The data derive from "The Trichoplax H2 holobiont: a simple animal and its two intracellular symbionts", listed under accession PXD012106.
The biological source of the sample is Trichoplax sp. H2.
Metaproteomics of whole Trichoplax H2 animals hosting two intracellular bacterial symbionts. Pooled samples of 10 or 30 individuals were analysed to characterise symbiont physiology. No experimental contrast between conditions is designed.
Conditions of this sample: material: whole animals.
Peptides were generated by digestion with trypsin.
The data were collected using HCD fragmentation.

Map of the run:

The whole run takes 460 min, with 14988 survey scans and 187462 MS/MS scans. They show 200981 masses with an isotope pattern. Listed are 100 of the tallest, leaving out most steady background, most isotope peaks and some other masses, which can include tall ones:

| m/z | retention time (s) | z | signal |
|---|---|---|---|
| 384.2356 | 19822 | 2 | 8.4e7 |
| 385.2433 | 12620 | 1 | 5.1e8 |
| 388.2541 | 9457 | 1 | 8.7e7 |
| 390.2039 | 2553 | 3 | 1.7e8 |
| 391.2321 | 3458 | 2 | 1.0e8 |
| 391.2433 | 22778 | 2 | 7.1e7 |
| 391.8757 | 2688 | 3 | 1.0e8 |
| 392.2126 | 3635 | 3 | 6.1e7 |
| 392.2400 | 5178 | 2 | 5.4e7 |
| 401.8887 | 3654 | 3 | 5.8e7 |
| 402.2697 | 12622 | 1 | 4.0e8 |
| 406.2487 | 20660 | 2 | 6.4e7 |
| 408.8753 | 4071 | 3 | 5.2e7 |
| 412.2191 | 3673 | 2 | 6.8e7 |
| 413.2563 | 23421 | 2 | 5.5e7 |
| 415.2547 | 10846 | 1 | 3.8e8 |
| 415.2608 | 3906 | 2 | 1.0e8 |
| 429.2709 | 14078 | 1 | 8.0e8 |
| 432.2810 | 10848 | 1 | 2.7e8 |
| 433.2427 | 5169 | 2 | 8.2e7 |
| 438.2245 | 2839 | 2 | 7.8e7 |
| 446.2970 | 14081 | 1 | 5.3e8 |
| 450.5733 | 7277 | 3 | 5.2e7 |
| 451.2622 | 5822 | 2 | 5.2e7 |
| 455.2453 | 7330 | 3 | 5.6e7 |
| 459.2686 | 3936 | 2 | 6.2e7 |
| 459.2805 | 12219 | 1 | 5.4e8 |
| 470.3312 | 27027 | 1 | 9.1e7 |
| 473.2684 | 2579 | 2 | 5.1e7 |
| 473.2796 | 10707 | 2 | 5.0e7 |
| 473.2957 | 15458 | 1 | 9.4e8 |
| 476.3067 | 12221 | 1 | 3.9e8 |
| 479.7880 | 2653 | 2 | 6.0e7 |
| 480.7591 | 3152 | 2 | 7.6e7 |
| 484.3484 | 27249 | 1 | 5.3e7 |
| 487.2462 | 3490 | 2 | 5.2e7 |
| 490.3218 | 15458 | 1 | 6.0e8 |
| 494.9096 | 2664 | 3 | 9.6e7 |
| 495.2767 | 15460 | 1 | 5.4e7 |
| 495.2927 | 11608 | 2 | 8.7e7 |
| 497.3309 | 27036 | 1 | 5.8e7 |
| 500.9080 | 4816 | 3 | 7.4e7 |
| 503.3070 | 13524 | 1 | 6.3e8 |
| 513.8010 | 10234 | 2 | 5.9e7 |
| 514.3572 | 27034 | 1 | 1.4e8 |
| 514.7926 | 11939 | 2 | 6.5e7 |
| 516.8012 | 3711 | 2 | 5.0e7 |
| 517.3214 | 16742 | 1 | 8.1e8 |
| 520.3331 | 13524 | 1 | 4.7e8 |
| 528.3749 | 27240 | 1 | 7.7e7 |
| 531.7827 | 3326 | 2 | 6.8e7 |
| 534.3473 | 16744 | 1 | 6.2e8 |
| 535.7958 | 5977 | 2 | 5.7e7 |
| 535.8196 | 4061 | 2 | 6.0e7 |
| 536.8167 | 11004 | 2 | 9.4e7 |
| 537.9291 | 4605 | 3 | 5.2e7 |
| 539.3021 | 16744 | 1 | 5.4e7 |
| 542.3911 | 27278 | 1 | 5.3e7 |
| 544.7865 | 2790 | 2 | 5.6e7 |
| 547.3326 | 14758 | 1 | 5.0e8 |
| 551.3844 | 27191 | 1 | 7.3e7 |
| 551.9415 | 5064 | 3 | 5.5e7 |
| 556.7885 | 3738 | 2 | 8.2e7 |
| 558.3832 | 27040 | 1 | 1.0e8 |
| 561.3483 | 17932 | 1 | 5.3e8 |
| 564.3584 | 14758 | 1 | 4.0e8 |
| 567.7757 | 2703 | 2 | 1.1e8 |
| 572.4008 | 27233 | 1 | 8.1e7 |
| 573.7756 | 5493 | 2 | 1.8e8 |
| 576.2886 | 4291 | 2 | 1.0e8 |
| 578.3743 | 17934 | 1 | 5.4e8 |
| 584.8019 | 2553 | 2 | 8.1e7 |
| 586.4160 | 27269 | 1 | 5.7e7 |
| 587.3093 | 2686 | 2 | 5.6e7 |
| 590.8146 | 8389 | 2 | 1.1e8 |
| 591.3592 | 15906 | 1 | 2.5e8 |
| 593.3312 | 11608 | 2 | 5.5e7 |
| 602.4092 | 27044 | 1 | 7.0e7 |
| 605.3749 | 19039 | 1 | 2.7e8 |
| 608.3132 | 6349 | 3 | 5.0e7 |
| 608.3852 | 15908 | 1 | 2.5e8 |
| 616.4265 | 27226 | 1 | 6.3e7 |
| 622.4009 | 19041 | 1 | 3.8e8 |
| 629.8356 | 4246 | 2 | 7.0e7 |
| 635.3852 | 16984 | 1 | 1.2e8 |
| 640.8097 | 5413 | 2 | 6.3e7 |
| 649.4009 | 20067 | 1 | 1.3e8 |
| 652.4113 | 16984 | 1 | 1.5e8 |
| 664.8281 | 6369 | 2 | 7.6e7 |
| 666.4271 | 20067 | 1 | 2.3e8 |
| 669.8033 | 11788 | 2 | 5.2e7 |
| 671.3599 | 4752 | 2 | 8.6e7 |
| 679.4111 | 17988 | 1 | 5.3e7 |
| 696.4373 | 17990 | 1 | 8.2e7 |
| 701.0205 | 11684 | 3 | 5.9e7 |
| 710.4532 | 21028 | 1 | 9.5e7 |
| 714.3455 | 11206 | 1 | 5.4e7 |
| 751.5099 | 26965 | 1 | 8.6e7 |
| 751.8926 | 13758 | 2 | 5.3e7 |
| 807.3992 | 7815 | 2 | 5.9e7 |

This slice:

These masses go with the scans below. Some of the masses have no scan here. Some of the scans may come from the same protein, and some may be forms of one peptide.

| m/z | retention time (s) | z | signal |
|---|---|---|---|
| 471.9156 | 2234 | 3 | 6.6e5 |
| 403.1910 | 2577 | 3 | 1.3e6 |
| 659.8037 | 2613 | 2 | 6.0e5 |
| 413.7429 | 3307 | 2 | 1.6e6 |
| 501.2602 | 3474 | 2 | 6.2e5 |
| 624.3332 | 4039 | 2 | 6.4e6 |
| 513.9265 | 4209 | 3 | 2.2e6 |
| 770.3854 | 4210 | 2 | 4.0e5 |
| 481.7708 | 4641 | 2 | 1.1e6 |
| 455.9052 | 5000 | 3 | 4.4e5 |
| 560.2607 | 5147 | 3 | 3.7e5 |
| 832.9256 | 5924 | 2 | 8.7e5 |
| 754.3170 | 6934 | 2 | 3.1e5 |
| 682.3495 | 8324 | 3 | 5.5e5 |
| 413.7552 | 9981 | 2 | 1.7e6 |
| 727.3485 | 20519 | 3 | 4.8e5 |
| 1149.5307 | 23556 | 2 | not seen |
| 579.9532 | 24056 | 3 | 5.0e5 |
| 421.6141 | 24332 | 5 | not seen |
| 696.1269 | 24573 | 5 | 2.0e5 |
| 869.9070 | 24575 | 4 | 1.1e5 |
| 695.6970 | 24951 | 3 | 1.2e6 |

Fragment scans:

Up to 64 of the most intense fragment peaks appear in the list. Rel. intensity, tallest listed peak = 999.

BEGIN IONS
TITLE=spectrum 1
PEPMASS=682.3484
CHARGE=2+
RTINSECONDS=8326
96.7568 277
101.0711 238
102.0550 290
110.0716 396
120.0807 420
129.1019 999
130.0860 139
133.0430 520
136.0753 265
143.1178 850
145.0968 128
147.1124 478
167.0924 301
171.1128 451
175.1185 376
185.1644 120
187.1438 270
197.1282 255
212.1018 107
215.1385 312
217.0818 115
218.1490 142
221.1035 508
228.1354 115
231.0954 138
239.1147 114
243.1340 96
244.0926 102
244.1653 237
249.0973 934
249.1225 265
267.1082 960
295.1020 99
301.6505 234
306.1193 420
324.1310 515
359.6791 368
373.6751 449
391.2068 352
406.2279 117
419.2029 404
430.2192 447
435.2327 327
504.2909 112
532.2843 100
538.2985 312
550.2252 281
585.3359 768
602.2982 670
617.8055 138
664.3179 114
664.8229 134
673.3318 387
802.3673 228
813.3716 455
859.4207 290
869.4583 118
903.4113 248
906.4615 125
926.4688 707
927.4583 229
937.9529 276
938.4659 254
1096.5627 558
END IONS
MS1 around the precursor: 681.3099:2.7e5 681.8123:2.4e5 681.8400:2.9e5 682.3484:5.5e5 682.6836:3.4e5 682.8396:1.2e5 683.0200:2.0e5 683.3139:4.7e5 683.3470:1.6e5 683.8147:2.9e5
Potential peptides: not identified

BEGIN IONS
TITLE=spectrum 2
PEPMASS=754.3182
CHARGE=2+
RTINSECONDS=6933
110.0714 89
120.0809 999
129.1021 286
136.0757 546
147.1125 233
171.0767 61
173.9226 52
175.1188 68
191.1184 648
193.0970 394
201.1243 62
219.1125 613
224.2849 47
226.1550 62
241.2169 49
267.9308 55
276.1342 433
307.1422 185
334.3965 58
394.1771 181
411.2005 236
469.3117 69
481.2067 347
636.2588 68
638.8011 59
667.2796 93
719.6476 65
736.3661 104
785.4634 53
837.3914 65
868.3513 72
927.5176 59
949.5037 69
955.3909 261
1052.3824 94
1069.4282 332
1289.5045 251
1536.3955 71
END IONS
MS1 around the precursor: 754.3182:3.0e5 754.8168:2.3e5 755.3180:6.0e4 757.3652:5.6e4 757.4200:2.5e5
Potential peptides:
1. FAGYNSNSWSSC(+57.02)K, very high
Source protein: alpha-amylase (TRIADDRAFT_58902, B3S3Z8, Trichoplax adhaerens)
Matched peaks: 147.1125 -> y1 +K; 307.1422 -> y2 +C(+57.02); 394.1771 -> y3 +S; 481.2067 -> y4 +S; 667.2796 -> y5 +W; 868.3513 -> y7 +NS; 955.3909 -> y8 +S; 1069.4282 -> y9 +N; 1289.5045 -> y11 +GY; 219.1125 -> b2 +FA; 276.1342 -> b3 +G; 129.1021 -> y1-H2O; 636.2588 -> y11-H2O^2+; 191.1184 -> a2; 120.0809 -> immonium F; 136.0757 -> immonium Y

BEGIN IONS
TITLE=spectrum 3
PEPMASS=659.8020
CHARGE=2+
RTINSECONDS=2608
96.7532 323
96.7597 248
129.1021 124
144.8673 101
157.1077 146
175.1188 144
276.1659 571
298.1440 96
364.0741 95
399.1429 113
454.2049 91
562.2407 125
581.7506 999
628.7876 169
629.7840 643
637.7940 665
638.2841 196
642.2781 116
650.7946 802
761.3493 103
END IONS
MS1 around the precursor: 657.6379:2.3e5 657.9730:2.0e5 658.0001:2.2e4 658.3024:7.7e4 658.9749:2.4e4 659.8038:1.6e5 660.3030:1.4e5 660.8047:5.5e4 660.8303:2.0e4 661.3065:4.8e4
Potential peptides: unknown

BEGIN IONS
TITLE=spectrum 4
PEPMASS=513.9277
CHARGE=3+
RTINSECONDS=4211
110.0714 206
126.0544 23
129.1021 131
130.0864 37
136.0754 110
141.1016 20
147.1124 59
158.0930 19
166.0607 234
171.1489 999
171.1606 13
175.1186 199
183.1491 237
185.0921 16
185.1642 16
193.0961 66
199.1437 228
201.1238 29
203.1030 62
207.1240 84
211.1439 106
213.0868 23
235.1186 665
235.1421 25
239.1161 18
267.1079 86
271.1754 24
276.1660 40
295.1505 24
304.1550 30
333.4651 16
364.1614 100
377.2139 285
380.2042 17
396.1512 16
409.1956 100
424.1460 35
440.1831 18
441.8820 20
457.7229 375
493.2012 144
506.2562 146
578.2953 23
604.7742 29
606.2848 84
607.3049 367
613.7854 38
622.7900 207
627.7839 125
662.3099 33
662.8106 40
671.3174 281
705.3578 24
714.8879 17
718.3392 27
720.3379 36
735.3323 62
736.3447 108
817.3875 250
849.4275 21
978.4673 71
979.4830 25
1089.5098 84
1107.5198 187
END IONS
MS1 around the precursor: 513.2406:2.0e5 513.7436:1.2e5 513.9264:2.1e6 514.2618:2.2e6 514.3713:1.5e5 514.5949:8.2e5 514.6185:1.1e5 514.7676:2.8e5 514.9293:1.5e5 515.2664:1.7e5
Potential peptides:
1. VVPHEELETETTR, very high
Source protein: Enoyl-CoA hydratase domain-containing protein 3, mitochondrial (TRIADDRAFT_27938, B3S2A5, Trichoplax adhaerens)
Matched peaks: 175.1186 -> y1 +R; 276.1660 -> y2 +T; 377.2139 -> y3 +T; 506.2562 -> y4 +E; 607.3049 -> y5 +T; 304.1550 -> y5^2+; 736.3447 -> y6 +E; 849.4275 -> y7 +L; 978.4673 -> y8 +E; 1107.5198 -> y9 +E; 622.7900 -> y10^2+ +H; 671.3174 -> y11^2+ +P; 199.1437 -> b2 +VV; 158.0930 -> y1-NH3; 295.1505 -> y5-H2O^2+; 718.3392 -> y6-H2O; 1089.5098 -> y9-H2O; 613.7854 -> y10-H2O^2+; 662.3099 -> y11-H2O^2+; 171.1489 -> a2; 185.0921 -> int. TT-H2O; 203.1030 -> int. TT; 207.1240 -> int. PH-CO; 235.1186 -> int. PH; 267.1079 -> int. HE; 364.1614 -> int. PHE; 396.1512 -> int. HEE; 493.2012 -> int. PHEE; 606.2848 -> int. PHEEL; 735.3323 -> int. PHEELE; 110.0714 -> immonium H; 662.8106 -> y11-H2O^2+ isotope

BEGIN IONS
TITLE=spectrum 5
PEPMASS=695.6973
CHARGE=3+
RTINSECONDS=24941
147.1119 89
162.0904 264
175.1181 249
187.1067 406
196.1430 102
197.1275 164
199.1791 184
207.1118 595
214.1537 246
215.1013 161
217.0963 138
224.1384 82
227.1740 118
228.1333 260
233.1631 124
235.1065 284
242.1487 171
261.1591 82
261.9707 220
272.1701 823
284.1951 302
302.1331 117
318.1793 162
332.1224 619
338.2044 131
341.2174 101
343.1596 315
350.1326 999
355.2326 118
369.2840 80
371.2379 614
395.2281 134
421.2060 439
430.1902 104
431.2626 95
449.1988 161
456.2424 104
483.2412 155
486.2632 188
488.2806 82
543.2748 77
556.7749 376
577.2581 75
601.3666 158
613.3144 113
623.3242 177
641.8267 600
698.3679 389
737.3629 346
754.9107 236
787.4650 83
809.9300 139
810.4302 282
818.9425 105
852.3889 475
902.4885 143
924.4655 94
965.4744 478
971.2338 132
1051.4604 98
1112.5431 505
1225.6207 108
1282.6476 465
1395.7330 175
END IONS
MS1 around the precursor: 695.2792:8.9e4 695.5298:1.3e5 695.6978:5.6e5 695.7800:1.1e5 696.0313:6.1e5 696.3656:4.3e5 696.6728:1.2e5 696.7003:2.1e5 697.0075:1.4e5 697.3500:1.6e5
Potential peptides:
1. FSDVQLLGLFLDNHDVPR, very high
Source protein: alpha-amylase (TRIADDRAFT_58902, B3S3Z8, Trichoplax adhaerens)
Matched peaks: 175.1181 -> y1 +R; 272.1701 -> y2 +P; 371.2379 -> y3 +V; 486.2632 -> y4 +D; 623.3242 -> y5 +H; 737.3629 -> y6 +N; 852.3889 -> y7 +D; 965.4744 -> y8 +L; 483.2412 -> y8^2+; 1112.5431 -> y9 +F; 556.7749 -> y9^2+; 1225.6207 -> y10 +L; 613.3144 -> y10^2+; 1282.6476 -> y11 +G; 641.8267 -> y11^2+; 1395.7330 -> y12 +L; 698.3679 -> y12^2+; 754.9107 -> y13^2+ +L; 818.9425 -> y14^2+ +Q; 235.1065 -> b2 +FS; 350.1326 -> b3 +D; 449.1988 -> b4 +V; 577.2581 -> b5 +Q; 809.9300 -> y14-H2O^2+; 810.4302 -> y14-NH3^2+; 217.0963 -> b2-H2O; 332.1224 -> b3-H2O; 207.1118 -> a2; 421.2060 -> a4; 187.1067 -> int. DV-CO; 197.1275 -> int. VP; 199.1791 -> int. LL-CO; 214.1537 -> int. QL-CO; 215.1013 -> int. DV; 227.1740 -> int. LL; 228.1333 -> int. VQ; 233.1631 -> int. LF-CO; 242.1487 -> int. QL; 261.1591 -> int. LF; 284.1951 -> int. LLG; 302.1331 -> int. SDV; 318.1793 -> int. GLF; 341.2174 -> int. VQL; 343.1596 -> int. DVQ; 355.2326 -> int. QLL; 430.1902 -> int. SDVQ; 431.2626 -> int. LGLF; 456.2424 -> int. DVQL

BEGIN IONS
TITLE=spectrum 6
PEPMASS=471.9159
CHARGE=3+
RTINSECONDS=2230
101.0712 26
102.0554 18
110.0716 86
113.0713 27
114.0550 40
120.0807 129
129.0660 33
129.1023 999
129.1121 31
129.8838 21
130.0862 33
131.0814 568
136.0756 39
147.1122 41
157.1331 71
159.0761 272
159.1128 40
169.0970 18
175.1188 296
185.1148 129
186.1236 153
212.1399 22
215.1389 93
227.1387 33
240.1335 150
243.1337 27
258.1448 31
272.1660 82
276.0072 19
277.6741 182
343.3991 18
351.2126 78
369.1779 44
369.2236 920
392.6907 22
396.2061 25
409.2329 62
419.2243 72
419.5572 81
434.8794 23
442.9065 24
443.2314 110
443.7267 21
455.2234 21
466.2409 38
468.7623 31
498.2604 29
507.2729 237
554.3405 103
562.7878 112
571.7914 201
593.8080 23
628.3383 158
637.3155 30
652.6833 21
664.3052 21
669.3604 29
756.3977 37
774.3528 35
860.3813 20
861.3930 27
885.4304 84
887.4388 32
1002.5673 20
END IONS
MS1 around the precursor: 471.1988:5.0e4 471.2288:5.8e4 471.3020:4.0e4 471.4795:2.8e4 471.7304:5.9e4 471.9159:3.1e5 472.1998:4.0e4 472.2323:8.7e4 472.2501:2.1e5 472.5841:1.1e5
Potential peptides:
1. SAIEKESDGKPPR, very high
Source protein: Enoyl-CoA hydratase domain-containing protein 3, mitochondrial (TRIADDRAFT_27938, B3S2A5, Trichoplax adhaerens)
Matched peaks: 175.1188 -> y1 +R; 369.2236 -> y3 +PP; 185.1148 -> y3^2+; 554.3405 -> y5 +GK; 277.6741 -> y5^2+; 669.3604 -> y6 +D; 756.3977 -> y7 +S; 885.4304 -> y8 +E; 443.2314 -> y8^2+; 507.2729 -> y9^2+ +K; 628.3383 -> y11^2+ +IE; 419.2243 -> y11^3+; 442.9065 -> y12^3+ +A; 159.0761 -> b2 +SA; 571.7914 -> b11^2+; 351.2126 -> y3-H2O; 498.2604 -> y9-H2O^2+; 562.7878 -> b11-H2O^2+; 131.0814 -> a2; 466.2409 -> parent-NH3^3+; 186.1236 -> int. GK; 215.1389 -> int. IE-CO; 240.1335 -> int. EK-H2O; 243.1337 -> int. IE; 258.1448 -> int. EK; 102.0554 -> immonium E; 129.1121 -> immonium R; 419.5572 -> y11^3+ isotope

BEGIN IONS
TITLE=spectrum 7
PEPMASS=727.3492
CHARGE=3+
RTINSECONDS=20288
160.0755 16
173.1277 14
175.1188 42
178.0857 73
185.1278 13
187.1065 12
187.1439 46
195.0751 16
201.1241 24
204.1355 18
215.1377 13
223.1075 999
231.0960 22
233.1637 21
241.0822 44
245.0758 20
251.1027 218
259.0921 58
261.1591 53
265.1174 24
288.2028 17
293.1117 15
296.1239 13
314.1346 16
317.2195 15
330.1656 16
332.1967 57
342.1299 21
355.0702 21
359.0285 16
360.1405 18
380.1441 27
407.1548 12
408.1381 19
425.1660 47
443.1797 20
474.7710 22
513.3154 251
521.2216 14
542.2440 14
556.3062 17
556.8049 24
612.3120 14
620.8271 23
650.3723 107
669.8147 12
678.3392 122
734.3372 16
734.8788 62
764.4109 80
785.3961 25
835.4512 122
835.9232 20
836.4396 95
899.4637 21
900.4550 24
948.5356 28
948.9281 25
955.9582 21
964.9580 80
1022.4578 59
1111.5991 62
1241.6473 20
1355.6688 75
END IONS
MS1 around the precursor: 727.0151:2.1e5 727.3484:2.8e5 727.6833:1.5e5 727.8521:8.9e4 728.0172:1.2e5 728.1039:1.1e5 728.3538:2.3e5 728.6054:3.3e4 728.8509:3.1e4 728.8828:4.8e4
Potential peptides: no reliable match

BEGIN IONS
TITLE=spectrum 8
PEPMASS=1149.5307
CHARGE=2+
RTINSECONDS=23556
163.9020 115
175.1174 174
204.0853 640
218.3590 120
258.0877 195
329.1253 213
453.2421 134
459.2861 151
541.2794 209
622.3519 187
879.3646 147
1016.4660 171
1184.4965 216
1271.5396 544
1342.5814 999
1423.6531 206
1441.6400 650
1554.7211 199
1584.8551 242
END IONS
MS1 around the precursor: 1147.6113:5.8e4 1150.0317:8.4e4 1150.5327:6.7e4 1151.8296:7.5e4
Potential peptides: no confident match

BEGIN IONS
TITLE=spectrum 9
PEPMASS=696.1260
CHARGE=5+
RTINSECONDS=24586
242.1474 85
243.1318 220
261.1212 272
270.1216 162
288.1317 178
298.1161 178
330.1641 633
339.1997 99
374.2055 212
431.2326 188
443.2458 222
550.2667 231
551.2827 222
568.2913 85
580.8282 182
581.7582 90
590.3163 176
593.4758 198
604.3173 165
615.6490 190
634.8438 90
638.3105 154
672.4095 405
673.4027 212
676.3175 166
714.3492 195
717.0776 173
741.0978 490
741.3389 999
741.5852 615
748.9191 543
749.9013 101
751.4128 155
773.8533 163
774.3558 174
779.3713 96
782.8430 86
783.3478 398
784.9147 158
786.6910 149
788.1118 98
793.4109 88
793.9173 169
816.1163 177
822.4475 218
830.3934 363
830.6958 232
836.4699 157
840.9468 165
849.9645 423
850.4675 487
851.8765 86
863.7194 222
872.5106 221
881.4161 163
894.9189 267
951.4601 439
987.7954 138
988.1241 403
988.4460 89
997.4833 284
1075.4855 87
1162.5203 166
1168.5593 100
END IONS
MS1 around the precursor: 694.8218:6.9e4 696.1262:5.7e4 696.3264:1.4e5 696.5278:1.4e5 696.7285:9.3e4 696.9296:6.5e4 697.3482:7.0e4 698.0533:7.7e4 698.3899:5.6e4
Potential peptides:
1. SIEWPYLVMHGDQDKLC(+57.02)EISGSESFHNAAR, high
Source protein: Serine aminopeptidase S33 domain-containing protein (TRIADDRAFT_52533, B3RJ15, Trichoplax adhaerens)
Matched peaks: 431.2326 -> y4; 568.2913 -> y5 +H; 1075.4855 -> y10; 1162.5203 -> y11 +S; 581.7582 -> y11^2+; 638.3105 -> y12^2+ +I; 782.8430 -> y14^2+ +C(+57.02)E; 786.6910 -> y21^3+; 987.7954 -> y26^3+; 330.1641 -> b3 +SIE; 830.3934 -> y15-H2O^2+; 894.9189 -> y16-NH3^2+; 988.1241 -> y26^3+ isotope

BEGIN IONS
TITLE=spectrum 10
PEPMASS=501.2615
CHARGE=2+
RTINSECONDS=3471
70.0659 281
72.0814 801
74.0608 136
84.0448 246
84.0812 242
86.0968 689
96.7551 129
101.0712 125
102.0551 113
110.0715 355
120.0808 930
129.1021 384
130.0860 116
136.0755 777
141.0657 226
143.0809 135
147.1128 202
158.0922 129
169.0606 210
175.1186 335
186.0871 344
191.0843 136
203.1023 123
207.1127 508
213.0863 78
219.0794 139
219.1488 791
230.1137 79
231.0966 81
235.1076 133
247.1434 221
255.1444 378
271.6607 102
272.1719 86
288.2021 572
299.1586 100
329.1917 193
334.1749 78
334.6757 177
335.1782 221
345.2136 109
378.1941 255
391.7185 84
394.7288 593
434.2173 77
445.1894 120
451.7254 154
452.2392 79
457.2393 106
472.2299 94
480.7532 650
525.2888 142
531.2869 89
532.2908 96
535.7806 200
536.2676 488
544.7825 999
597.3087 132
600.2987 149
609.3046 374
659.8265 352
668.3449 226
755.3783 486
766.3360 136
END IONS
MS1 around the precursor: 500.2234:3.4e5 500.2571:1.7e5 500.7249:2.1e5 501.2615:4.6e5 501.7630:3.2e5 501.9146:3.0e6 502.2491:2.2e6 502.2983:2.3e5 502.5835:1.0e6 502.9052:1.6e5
Potential peptides:
1. VFSAGHDLR, very high
Source protein: Enoyl-CoA hydratase domain-containing protein 3, mitochondrial (TRIADDRAFT_27938, B3S2A5, Trichoplax adhaerens)
Matched peaks: 175.1186 -> y1 +R; 288.2021 -> y2 +L; 597.3087 -> y5 +GHD; 299.1586 -> y5^2+; 668.3449 -> y6 +A; 334.6757 -> y6^2+; 755.3783 -> y7 +S; 378.1941 -> y7^2+; 451.7254 -> y8^2+ +F; 247.1434 -> b2 +VF; 334.1749 -> b3 +S; 158.0922 -> y1-NH3; 219.1488 -> a2; 72.0814 -> immonium V; 86.0968 -> immonium L/I; 110.0715 -> immonium H; 120.0808 -> immonium F

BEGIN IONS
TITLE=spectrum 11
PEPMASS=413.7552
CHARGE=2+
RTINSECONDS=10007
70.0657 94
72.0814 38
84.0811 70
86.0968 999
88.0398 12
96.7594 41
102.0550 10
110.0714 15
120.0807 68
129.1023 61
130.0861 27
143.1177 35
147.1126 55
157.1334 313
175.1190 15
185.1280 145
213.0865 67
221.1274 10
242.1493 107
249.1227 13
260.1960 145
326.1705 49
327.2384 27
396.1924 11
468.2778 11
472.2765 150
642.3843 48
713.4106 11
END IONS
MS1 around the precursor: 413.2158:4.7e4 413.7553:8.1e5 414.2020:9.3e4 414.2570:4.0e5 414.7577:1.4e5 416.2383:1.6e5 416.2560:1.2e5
Potential peptides:
1. LAGLPDLK, high
Source protein: alpha-amylase (TRIADDRAFT_58902, B3S3Z8, Trichoplax adhaerens)
Matched peaks: 147.1126 -> y1 +K; 260.1960 -> y2 +L; 472.2765 -> y4 +PD; 642.3843 -> y6 +GL; 713.4106 -> y7 +A; 185.1280 -> b2 +LA; 242.1493 -> b3 +G; 129.1023 -> y1-H2O; 130.0861 -> y1-NH3; 157.1334 -> a2; 213.0865 -> int. PD; 326.1705 -> int. LPD; 70.0657 -> immonium P; 84.0811 -> immonium K-NH3; 86.0968 -> immonium L/I; 88.0398 -> immonium D

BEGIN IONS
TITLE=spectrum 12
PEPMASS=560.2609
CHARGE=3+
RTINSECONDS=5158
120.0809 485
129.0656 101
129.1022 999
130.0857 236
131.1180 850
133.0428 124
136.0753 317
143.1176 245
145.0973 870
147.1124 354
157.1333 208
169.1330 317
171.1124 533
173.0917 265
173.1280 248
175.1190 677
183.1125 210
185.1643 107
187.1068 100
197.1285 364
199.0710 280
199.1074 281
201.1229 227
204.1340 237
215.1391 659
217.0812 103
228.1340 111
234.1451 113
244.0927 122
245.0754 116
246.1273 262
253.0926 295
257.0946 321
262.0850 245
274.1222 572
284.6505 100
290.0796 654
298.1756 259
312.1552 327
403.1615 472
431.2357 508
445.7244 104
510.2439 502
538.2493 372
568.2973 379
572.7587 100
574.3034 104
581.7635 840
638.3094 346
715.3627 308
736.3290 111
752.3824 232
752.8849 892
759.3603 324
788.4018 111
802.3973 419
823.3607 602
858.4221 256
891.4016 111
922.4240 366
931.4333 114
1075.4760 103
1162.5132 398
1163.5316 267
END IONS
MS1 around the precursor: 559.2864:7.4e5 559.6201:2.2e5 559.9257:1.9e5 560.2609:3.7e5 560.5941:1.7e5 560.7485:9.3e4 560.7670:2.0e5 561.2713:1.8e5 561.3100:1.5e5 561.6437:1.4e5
Potential peptides:
1. LC(+57.02)EISGSESFHNAAR picked at isotope +1, very high
Source protein: Serine aminopeptidase S33 domain-containing protein (TRIADDRAFT_52533, B3RJ15, Trichoplax adhaerens)
Matched peaks: 175.1190 -> y1 +R; 431.2357 -> y4 +NAA; 568.2973 -> y5 +H; 284.6505 -> y5^2+; 715.3627 -> y6 +F; 802.3973 -> y7 +S; 931.4333 -> y8 +E; 1075.4760 -> y10 +GS; 538.2493 -> y10^2+; 1162.5132 -> y11 +S; 581.7635 -> y11^2+; 638.3094 -> y12^2+ +I; 274.1222 -> b2 +LC(+57.02); 403.1615 -> b3 +E; 572.7587 -> y11-H2O^2+; 246.1273 -> a2; 120.0809 -> immonium F; 133.0428 -> immonium C(cam)

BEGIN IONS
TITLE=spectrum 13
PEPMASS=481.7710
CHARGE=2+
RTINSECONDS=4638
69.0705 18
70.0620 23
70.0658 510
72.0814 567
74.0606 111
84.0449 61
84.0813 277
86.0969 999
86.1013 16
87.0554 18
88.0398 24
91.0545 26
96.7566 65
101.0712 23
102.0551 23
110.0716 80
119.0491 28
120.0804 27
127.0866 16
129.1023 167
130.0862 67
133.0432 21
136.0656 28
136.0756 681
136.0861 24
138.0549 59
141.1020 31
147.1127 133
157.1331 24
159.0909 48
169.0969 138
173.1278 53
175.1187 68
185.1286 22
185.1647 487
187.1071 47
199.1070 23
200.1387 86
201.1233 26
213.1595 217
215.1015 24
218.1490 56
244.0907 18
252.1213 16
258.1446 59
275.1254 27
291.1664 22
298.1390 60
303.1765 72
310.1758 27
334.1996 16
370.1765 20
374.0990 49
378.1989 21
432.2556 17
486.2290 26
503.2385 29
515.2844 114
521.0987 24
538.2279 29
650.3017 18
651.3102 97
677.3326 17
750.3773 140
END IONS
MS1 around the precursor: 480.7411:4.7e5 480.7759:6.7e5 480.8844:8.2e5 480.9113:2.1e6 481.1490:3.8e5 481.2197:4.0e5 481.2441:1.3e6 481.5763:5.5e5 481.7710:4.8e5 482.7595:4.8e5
Potential peptides:
1. VIVIC(+57.02)SSGK, very high
Source protein: Enoyl-CoA hydratase domain-containing protein 3, mitochondrial (TRIADDRAFT_27938, B3S2A5, Trichoplax adhaerens)
Matched peaks: 147.1127 -> y1 +K; 291.1664 -> y3 +SG; 378.1989 -> y4 +S; 538.2279 -> y5 +C(+57.02); 651.3102 -> y6 +I; 750.3773 -> y7 +V; 213.1595 -> b2 +VI; 129.1023 -> y1-H2O; 130.0862 -> y1-NH3; 187.1071 -> y2-NH3; 185.1647 -> a2; 72.0814 -> immonium V; 84.0813 -> immonium K-NH3; 86.0969 -> immonium L/I; 133.0432 -> immonium C(cam)

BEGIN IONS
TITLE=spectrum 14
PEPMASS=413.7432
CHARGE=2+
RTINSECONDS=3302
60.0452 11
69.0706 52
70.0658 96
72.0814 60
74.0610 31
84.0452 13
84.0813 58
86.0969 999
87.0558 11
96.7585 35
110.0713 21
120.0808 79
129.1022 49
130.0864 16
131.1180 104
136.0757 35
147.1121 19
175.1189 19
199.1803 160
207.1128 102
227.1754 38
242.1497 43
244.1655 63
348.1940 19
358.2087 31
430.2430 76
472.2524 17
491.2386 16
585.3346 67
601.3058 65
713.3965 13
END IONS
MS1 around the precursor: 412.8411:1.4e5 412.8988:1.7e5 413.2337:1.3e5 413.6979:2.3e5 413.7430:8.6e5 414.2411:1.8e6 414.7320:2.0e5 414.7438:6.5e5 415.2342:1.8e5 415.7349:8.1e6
Potential peptides:
1. IQLNNPK, very high
Source protein: Enoyl-CoA hydratase domain-containing protein 3, mitochondrial (TRIADDRAFT_27938, B3S2A5, Trichoplax adhaerens)
Matched peaks: 147.1121 -> y1 +K; 244.1655 -> y2 +P; 358.2087 -> y3 +N; 472.2524 -> y4 +N; 585.3346 -> y5 +L; 713.3965 -> y6 +Q; 242.1497 -> b2 +IQ; 129.1022 -> y1-H2O; 130.0864 -> y1-NH3; 70.0658 -> immonium P; 84.0452 -> immonium Q-NH3; 84.0813 -> immonium K-NH3; 86.0969 -> immonium L/I; 87.0558 -> immonium N

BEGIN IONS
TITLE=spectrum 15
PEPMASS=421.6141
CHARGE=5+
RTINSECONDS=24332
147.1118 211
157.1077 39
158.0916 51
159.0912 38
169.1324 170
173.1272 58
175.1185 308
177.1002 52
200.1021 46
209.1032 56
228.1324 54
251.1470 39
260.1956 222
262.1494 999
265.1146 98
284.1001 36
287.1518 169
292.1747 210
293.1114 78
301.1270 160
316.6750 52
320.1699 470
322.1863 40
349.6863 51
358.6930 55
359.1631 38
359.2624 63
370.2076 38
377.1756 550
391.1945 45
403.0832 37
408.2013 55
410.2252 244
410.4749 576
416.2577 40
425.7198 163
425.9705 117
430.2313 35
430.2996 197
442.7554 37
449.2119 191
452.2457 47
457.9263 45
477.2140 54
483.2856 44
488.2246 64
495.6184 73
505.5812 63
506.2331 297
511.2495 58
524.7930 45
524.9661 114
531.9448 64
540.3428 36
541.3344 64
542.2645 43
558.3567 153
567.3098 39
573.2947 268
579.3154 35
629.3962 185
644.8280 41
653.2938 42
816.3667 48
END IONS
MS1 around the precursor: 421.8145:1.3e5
Potential peptides:
1. RYEGFYHALHKEPVDSR, very high
Source protein: Serine aminopeptidase S33 domain-containing protein (TRIADDRAFT_52533, B3RJ15, Trichoplax adhaerens)
Matched peaks: 175.1185 -> y1 +R; 262.1494 -> y2 +S; 377.1756 -> y3 +D; 573.2947 -> y5 +PV; 287.1518 -> y5^2+; 430.2313 -> y11^3+; 320.1699 -> b2 +RY; 449.2119 -> b3 +E; 506.2331 -> b4 +G; 653.2938 -> b5 +F; 816.3667 -> b6 +Y; 477.2140 -> b7^2+ +H; 511.2495 -> b12^3+; 157.1077 -> y1-H2O; 158.0916 -> y1-NH3; 359.1631 -> y3-H2O; 488.2246 -> b4-H2O; 292.1747 -> a2; 209.1032 -> int. HA; 251.1470 -> int. LH; 265.1146 -> int. YE-CO; 293.1114 -> int. YE; 301.1270 -> int. YH; 322.1863 -> int. HAL

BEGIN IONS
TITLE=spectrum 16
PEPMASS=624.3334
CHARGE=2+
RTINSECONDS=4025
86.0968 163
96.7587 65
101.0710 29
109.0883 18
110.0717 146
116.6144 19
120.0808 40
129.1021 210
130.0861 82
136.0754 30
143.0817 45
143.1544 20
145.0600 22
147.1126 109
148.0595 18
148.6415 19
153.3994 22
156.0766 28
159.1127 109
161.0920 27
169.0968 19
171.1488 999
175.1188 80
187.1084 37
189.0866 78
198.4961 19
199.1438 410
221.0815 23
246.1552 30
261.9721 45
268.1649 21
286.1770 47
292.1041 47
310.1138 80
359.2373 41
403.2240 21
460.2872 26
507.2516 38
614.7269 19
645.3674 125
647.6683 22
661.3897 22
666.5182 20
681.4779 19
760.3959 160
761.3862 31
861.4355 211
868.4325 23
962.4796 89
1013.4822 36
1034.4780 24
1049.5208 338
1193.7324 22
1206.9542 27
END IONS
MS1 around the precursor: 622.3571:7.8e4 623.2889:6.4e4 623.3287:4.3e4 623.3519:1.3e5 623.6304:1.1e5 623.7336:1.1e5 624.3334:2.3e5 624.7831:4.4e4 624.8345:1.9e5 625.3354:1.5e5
Potential peptides:
1. VVSTTDGQTLAR, very high
Source protein: small monomeric GTPase (TRIADDRAFT_30838, B3S851, Trichoplax adhaerens)
Matched peaks: 175.1188 -> y1 +R; 246.1552 -> y2 +A; 359.2373 -> y3 +L; 460.2872 -> y4 +T; 645.3674 -> y6 +GQ; 760.3959 -> y7 +D; 861.4355 -> y8 +T; 962.4796 -> y9 +T; 1049.5208 -> y10 +S; 199.1438 -> b2 +VV; 286.1770 -> b3 +S; 268.1649 -> b3-H2O; 171.1488 -> a2; 159.1127 -> int. VS-CO; 161.0920 -> int. ST-CO; 169.0968 -> int. VS-H2O; 187.1084 -> int. VS; 189.0866 -> int. ST; 86.0968 -> immonium L/I; 101.0710 -> immonium Q

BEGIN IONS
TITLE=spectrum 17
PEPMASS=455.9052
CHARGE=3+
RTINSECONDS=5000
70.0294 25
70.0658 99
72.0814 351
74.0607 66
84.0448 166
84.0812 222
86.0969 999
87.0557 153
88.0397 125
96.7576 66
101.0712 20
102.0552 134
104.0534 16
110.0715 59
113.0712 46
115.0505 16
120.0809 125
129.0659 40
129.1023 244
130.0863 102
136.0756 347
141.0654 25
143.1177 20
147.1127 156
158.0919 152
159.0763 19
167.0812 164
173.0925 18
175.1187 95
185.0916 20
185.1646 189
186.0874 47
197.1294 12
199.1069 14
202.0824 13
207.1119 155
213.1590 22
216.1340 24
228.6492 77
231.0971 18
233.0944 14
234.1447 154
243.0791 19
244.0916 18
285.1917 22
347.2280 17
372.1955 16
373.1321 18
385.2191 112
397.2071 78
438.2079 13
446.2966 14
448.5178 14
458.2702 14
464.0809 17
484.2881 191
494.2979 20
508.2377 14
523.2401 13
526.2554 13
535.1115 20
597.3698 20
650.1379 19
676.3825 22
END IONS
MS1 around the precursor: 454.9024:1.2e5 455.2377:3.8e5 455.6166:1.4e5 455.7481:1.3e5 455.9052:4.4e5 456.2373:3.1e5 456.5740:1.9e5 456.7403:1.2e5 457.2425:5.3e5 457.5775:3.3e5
Potential peptides:
1. IRDVLNEEYSK, very high
Source protein: alpha-amylase (TRIADDRAFT_58902, B3S3Z8, Trichoplax adhaerens)
Matched peaks: 147.1127 -> y1 +K; 74.0607 -> y1^2+; 234.1447 -> y2 +S; 397.2071 -> y3 +Y; 199.1069 -> y3^2+; 526.2554 -> y4 +E; 385.2191 -> b3 +IRD; 484.2881 -> b4 +V; 597.3698 -> b5 +L; 129.1023 -> y1-H2O; 130.0863 -> y1-NH3; 216.1340 -> y2-H2O; 508.2377 -> y4-H2O; 185.1646 -> int. VL-CO; 213.1590 -> int. VL; 244.0916 -> int. NE; 373.1321 -> int. NEE; 72.0814 -> immonium V; 84.0448 -> immonium E-H2O; 84.0812 -> immonium K-NH3; 86.0969 -> immonium L/I; 87.0557 -> immonium N; 88.0397 -> immonium D; 102.0552 -> immonium E; 136.0756 -> immonium Y

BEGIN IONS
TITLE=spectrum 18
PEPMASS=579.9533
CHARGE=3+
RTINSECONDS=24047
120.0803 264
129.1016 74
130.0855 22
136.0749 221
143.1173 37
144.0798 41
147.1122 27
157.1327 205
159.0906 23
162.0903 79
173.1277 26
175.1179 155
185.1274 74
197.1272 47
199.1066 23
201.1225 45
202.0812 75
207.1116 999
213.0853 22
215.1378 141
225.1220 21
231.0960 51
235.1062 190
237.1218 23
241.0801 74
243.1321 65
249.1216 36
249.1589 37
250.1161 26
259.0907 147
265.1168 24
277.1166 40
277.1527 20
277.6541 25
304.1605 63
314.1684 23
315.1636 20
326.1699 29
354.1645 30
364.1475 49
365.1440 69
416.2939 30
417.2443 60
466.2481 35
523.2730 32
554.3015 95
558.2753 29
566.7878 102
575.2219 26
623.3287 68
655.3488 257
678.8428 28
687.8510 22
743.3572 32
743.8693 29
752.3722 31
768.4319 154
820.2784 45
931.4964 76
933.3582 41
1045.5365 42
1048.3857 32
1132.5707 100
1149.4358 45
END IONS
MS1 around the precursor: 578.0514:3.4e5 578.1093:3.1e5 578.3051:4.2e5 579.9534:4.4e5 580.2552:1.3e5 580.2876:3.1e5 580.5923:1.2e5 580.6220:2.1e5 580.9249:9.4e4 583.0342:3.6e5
Potential peptides:
1. SFEEISNYITHIER, very high
Source protein: small monomeric GTPase (TRIADDRAFT_30838, B3S851, Trichoplax adhaerens)
Matched peaks: 175.1179 -> y1 +R; 304.1605 -> y2 +E; 417.2443 -> y3 +I; 554.3015 -> y4 +H; 277.6541 -> y4^2+; 655.3488 -> y5 +T; 768.4319 -> y6 +I; 931.4964 -> y7 +Y; 466.2481 -> y7^2+; 1045.5365 -> y8 +N; 523.2730 -> y8^2+; 1132.5707 -> y9 +S; 566.7878 -> y9^2+; 623.3287 -> y10^2+ +I; 687.8510 -> y11^2+ +E; 752.3722 -> y12^2+ +E; 235.1062 -> b2 +SF; 364.1475 -> b3 +E; 558.2753 -> y9-NH3^2+; 678.8428 -> y11-H2O^2+; 207.1116 -> a2; 173.1277 -> int. IS-CO; 197.1272 -> int. IT-H2O; 201.1225 -> int. IS; 202.0812 -> int. SN; 215.1378 -> int. IT; 225.1220 -> int. EI-H2O; 231.0960 -> int. EE-CO; 241.0801 -> int. EE-H2O; 243.1321 -> int. EI; 249.1216 -> int. FE-CO; 249.1589 -> int. YI-CO; 259.0907 -> int. EE; 277.1166 -> int. FE; 277.1527 -> int. YI; 315.1636 -> int. ISN; 365.1440 -> int. SNY; 120.0803 -> immonium F; 136.0749 -> immonium Y

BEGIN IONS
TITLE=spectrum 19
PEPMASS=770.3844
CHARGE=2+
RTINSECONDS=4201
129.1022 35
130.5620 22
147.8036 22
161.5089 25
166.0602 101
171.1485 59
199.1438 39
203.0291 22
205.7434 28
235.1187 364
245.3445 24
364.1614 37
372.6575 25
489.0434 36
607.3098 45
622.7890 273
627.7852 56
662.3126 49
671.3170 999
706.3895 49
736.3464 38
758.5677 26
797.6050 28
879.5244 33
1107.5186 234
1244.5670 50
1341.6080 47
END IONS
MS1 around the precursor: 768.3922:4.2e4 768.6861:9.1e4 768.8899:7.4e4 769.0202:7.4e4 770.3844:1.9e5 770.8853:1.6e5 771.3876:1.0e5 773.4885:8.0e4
Same neutral mass as scan 4, in a different charge state and at about the same time. The peaks in common include that scan's b2, y5, y6, y9, y10^2+ and y11^2+.
Potential peptides:
1. VVPHEELETETTR, high
Source protein: Enoyl-CoA hydratase domain-containing protein 3, mitochondrial (TRIADDRAFT_27938, B3S2A5, Trichoplax adhaerens)
Matched peaks: 607.3098 -> y5; 736.3464 -> y6 +E; 1107.5186 -> y9 +EEL; 1244.5670 -> y10 +H; 622.7890 -> y10^2+; 1341.6080 -> y11 +P; 671.3170 -> y11^2+; 199.1438 -> b2 +VV; 662.3126 -> y11-H2O^2+; 171.1485 -> a2; 235.1187 -> int. PH; 364.1614 -> int. PHE

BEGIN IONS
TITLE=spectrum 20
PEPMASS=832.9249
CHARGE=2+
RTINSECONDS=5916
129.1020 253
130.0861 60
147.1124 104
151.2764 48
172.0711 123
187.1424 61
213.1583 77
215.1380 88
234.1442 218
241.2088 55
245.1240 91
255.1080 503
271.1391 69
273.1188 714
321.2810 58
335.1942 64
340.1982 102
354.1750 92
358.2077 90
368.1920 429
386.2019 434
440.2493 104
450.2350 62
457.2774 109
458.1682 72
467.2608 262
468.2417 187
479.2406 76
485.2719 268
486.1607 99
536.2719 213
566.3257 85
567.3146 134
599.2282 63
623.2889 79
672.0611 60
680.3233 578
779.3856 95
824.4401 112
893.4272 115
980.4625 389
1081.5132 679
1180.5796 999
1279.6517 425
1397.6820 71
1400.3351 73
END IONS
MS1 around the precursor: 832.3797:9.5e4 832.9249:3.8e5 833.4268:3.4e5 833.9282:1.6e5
Potential peptides:
1. GNTLVVTSNVGSGGSTSK, very high
Source protein: alpha-amylase (TRIADDRAFT_58902, B3S3Z8, Trichoplax adhaerens)
Matched peaks: 147.1124 -> y1 +K; 234.1442 -> y2 +S; 335.1942 -> y3 +T; 479.2406 -> y5 +GS; 536.2719 -> y6 +G; 623.2889 -> y7 +S; 680.3233 -> y8 +G; 779.3856 -> y9 +V; 893.4272 -> y10 +N; 980.4625 -> y11 +S; 1081.5132 -> y12 +T; 1180.5796 -> y13 +V; 1279.6517 -> y14 +V; 172.0711 -> b2 +GN; 273.1188 -> b3 +T; 386.2019 -> b4 +L; 485.2719 -> b5 +V; 129.1020 -> y1-H2O; 130.0861 -> y1-NH3; 255.1080 -> b3-H2O; 368.1920 -> b4-H2O; 467.2608 -> b5-H2O; 468.2417 -> b5-NH3; 566.3257 -> b6-H2O; 567.3146 -> b6-NH3; 245.1240 -> a3; 358.2077 -> a4; 457.2774 -> a5; 187.1424 -> int. TL-CO; 213.1583 -> int. LV; 215.1380 -> int. TL; 271.1391 -> int. NVG

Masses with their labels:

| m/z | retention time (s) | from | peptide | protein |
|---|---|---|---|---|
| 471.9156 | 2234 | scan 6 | SAIEKESDGKPPR | Enoyl-CoA hydratase domain-containing protein 3, mitochondrial (B3S2A5) |
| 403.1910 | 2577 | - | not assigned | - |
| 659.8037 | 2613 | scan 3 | not assigned | - |
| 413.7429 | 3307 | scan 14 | IQLNNPK | Enoyl-CoA hydratase domain-containing protein 3, mitochondrial (B3S2A5) |
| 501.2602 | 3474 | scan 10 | VFSAGHDLR | Enoyl-CoA hydratase domain-containing protein 3, mitochondrial (B3S2A5) |
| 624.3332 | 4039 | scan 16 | VVSTTDGQTLAR | small monomeric GTPase (B3S851) |
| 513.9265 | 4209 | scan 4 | VVPHEELETETTR | Enoyl-CoA hydratase domain-containing protein 3, mitochondrial (B3S2A5) |
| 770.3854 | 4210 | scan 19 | VVPHEELETETTR | Enoyl-CoA hydratase domain-containing protein 3, mitochondrial (B3S2A5) |
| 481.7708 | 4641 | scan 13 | VIVIC(+57.02)SSGK | Enoyl-CoA hydratase domain-containing protein 3, mitochondrial (B3S2A5) |
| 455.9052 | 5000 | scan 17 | IRDVLNEEYSK | alpha-amylase (B3S3Z8) |
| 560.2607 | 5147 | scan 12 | LC(+57.02)EISGSESFHNAAR picked at isotope +1 | Serine aminopeptidase S33 domain-containing protein (B3RJ15) |
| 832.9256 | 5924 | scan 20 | GNTLVVTSNVGSGGSTSK | alpha-amylase (B3S3Z8) |
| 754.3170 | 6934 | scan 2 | FAGYNSNSWSSC(+57.02)K | alpha-amylase (B3S3Z8) |
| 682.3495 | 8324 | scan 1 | not assigned | - |
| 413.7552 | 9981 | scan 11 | LAGLPDLK | alpha-amylase (B3S3Z8) |
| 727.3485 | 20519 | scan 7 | not assigned | - |
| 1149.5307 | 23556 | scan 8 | not assigned | - |
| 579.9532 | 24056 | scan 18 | SFEEISNYITHIER | small monomeric GTPase (B3S851) |
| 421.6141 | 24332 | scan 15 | RYEGFYHALHKEPVDSR | Serine aminopeptidase S33 domain-containing protein (B3RJ15) |
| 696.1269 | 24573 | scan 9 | SIEWPYLVMHGDQDKLC(+57.02)EISGSESFHNAAR | Serine aminopeptidase S33 domain-containing protein (B3RJ15) |
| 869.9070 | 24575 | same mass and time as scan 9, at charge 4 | SIEWPYLVMHGDQDKLC(+57.02)EISGSESFHNAAR | Serine aminopeptidase S33 domain-containing protein (B3RJ15) |
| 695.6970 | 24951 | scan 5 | FSDVQLLGLFLDNHDVPR | alpha-amylase (B3S3Z8) |

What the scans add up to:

- Scans 2, 5, 11, 17 and 20: 5 peptides of alpha-amylase (TRIADDRAFT_58902, B3S3Z8, Trichoplax adhaerens). These scans cover residues 39-51, 173-180, 274-302 and 396-413 of its 458 residues.
- Scans 4, 6, 10, 13, 14 and 19: 5 peptides of Enoyl-CoA hydratase domain-containing protein 3, mitochondrial (TRIADDRAFT_27938, B3S2A5, Trichoplax adhaerens). These scans cover residues 21-27, 42-72 and 185-197 of its 262 residues.
- Scans 9, 12 and 15: 3 peptides of Serine aminopeptidase S33 domain-containing protein (TRIADDRAFT_52533, B3RJ15, Trichoplax adhaerens). These scans cover residues 233-262 and 270-286 of its 302 residues.
- Scans 16 and 18: 2 peptides of small monomeric GTPase (TRIADDRAFT_30838, B3S851, Trichoplax adhaerens). These scans cover residues 100-113 and 136-147 of its 207 residues.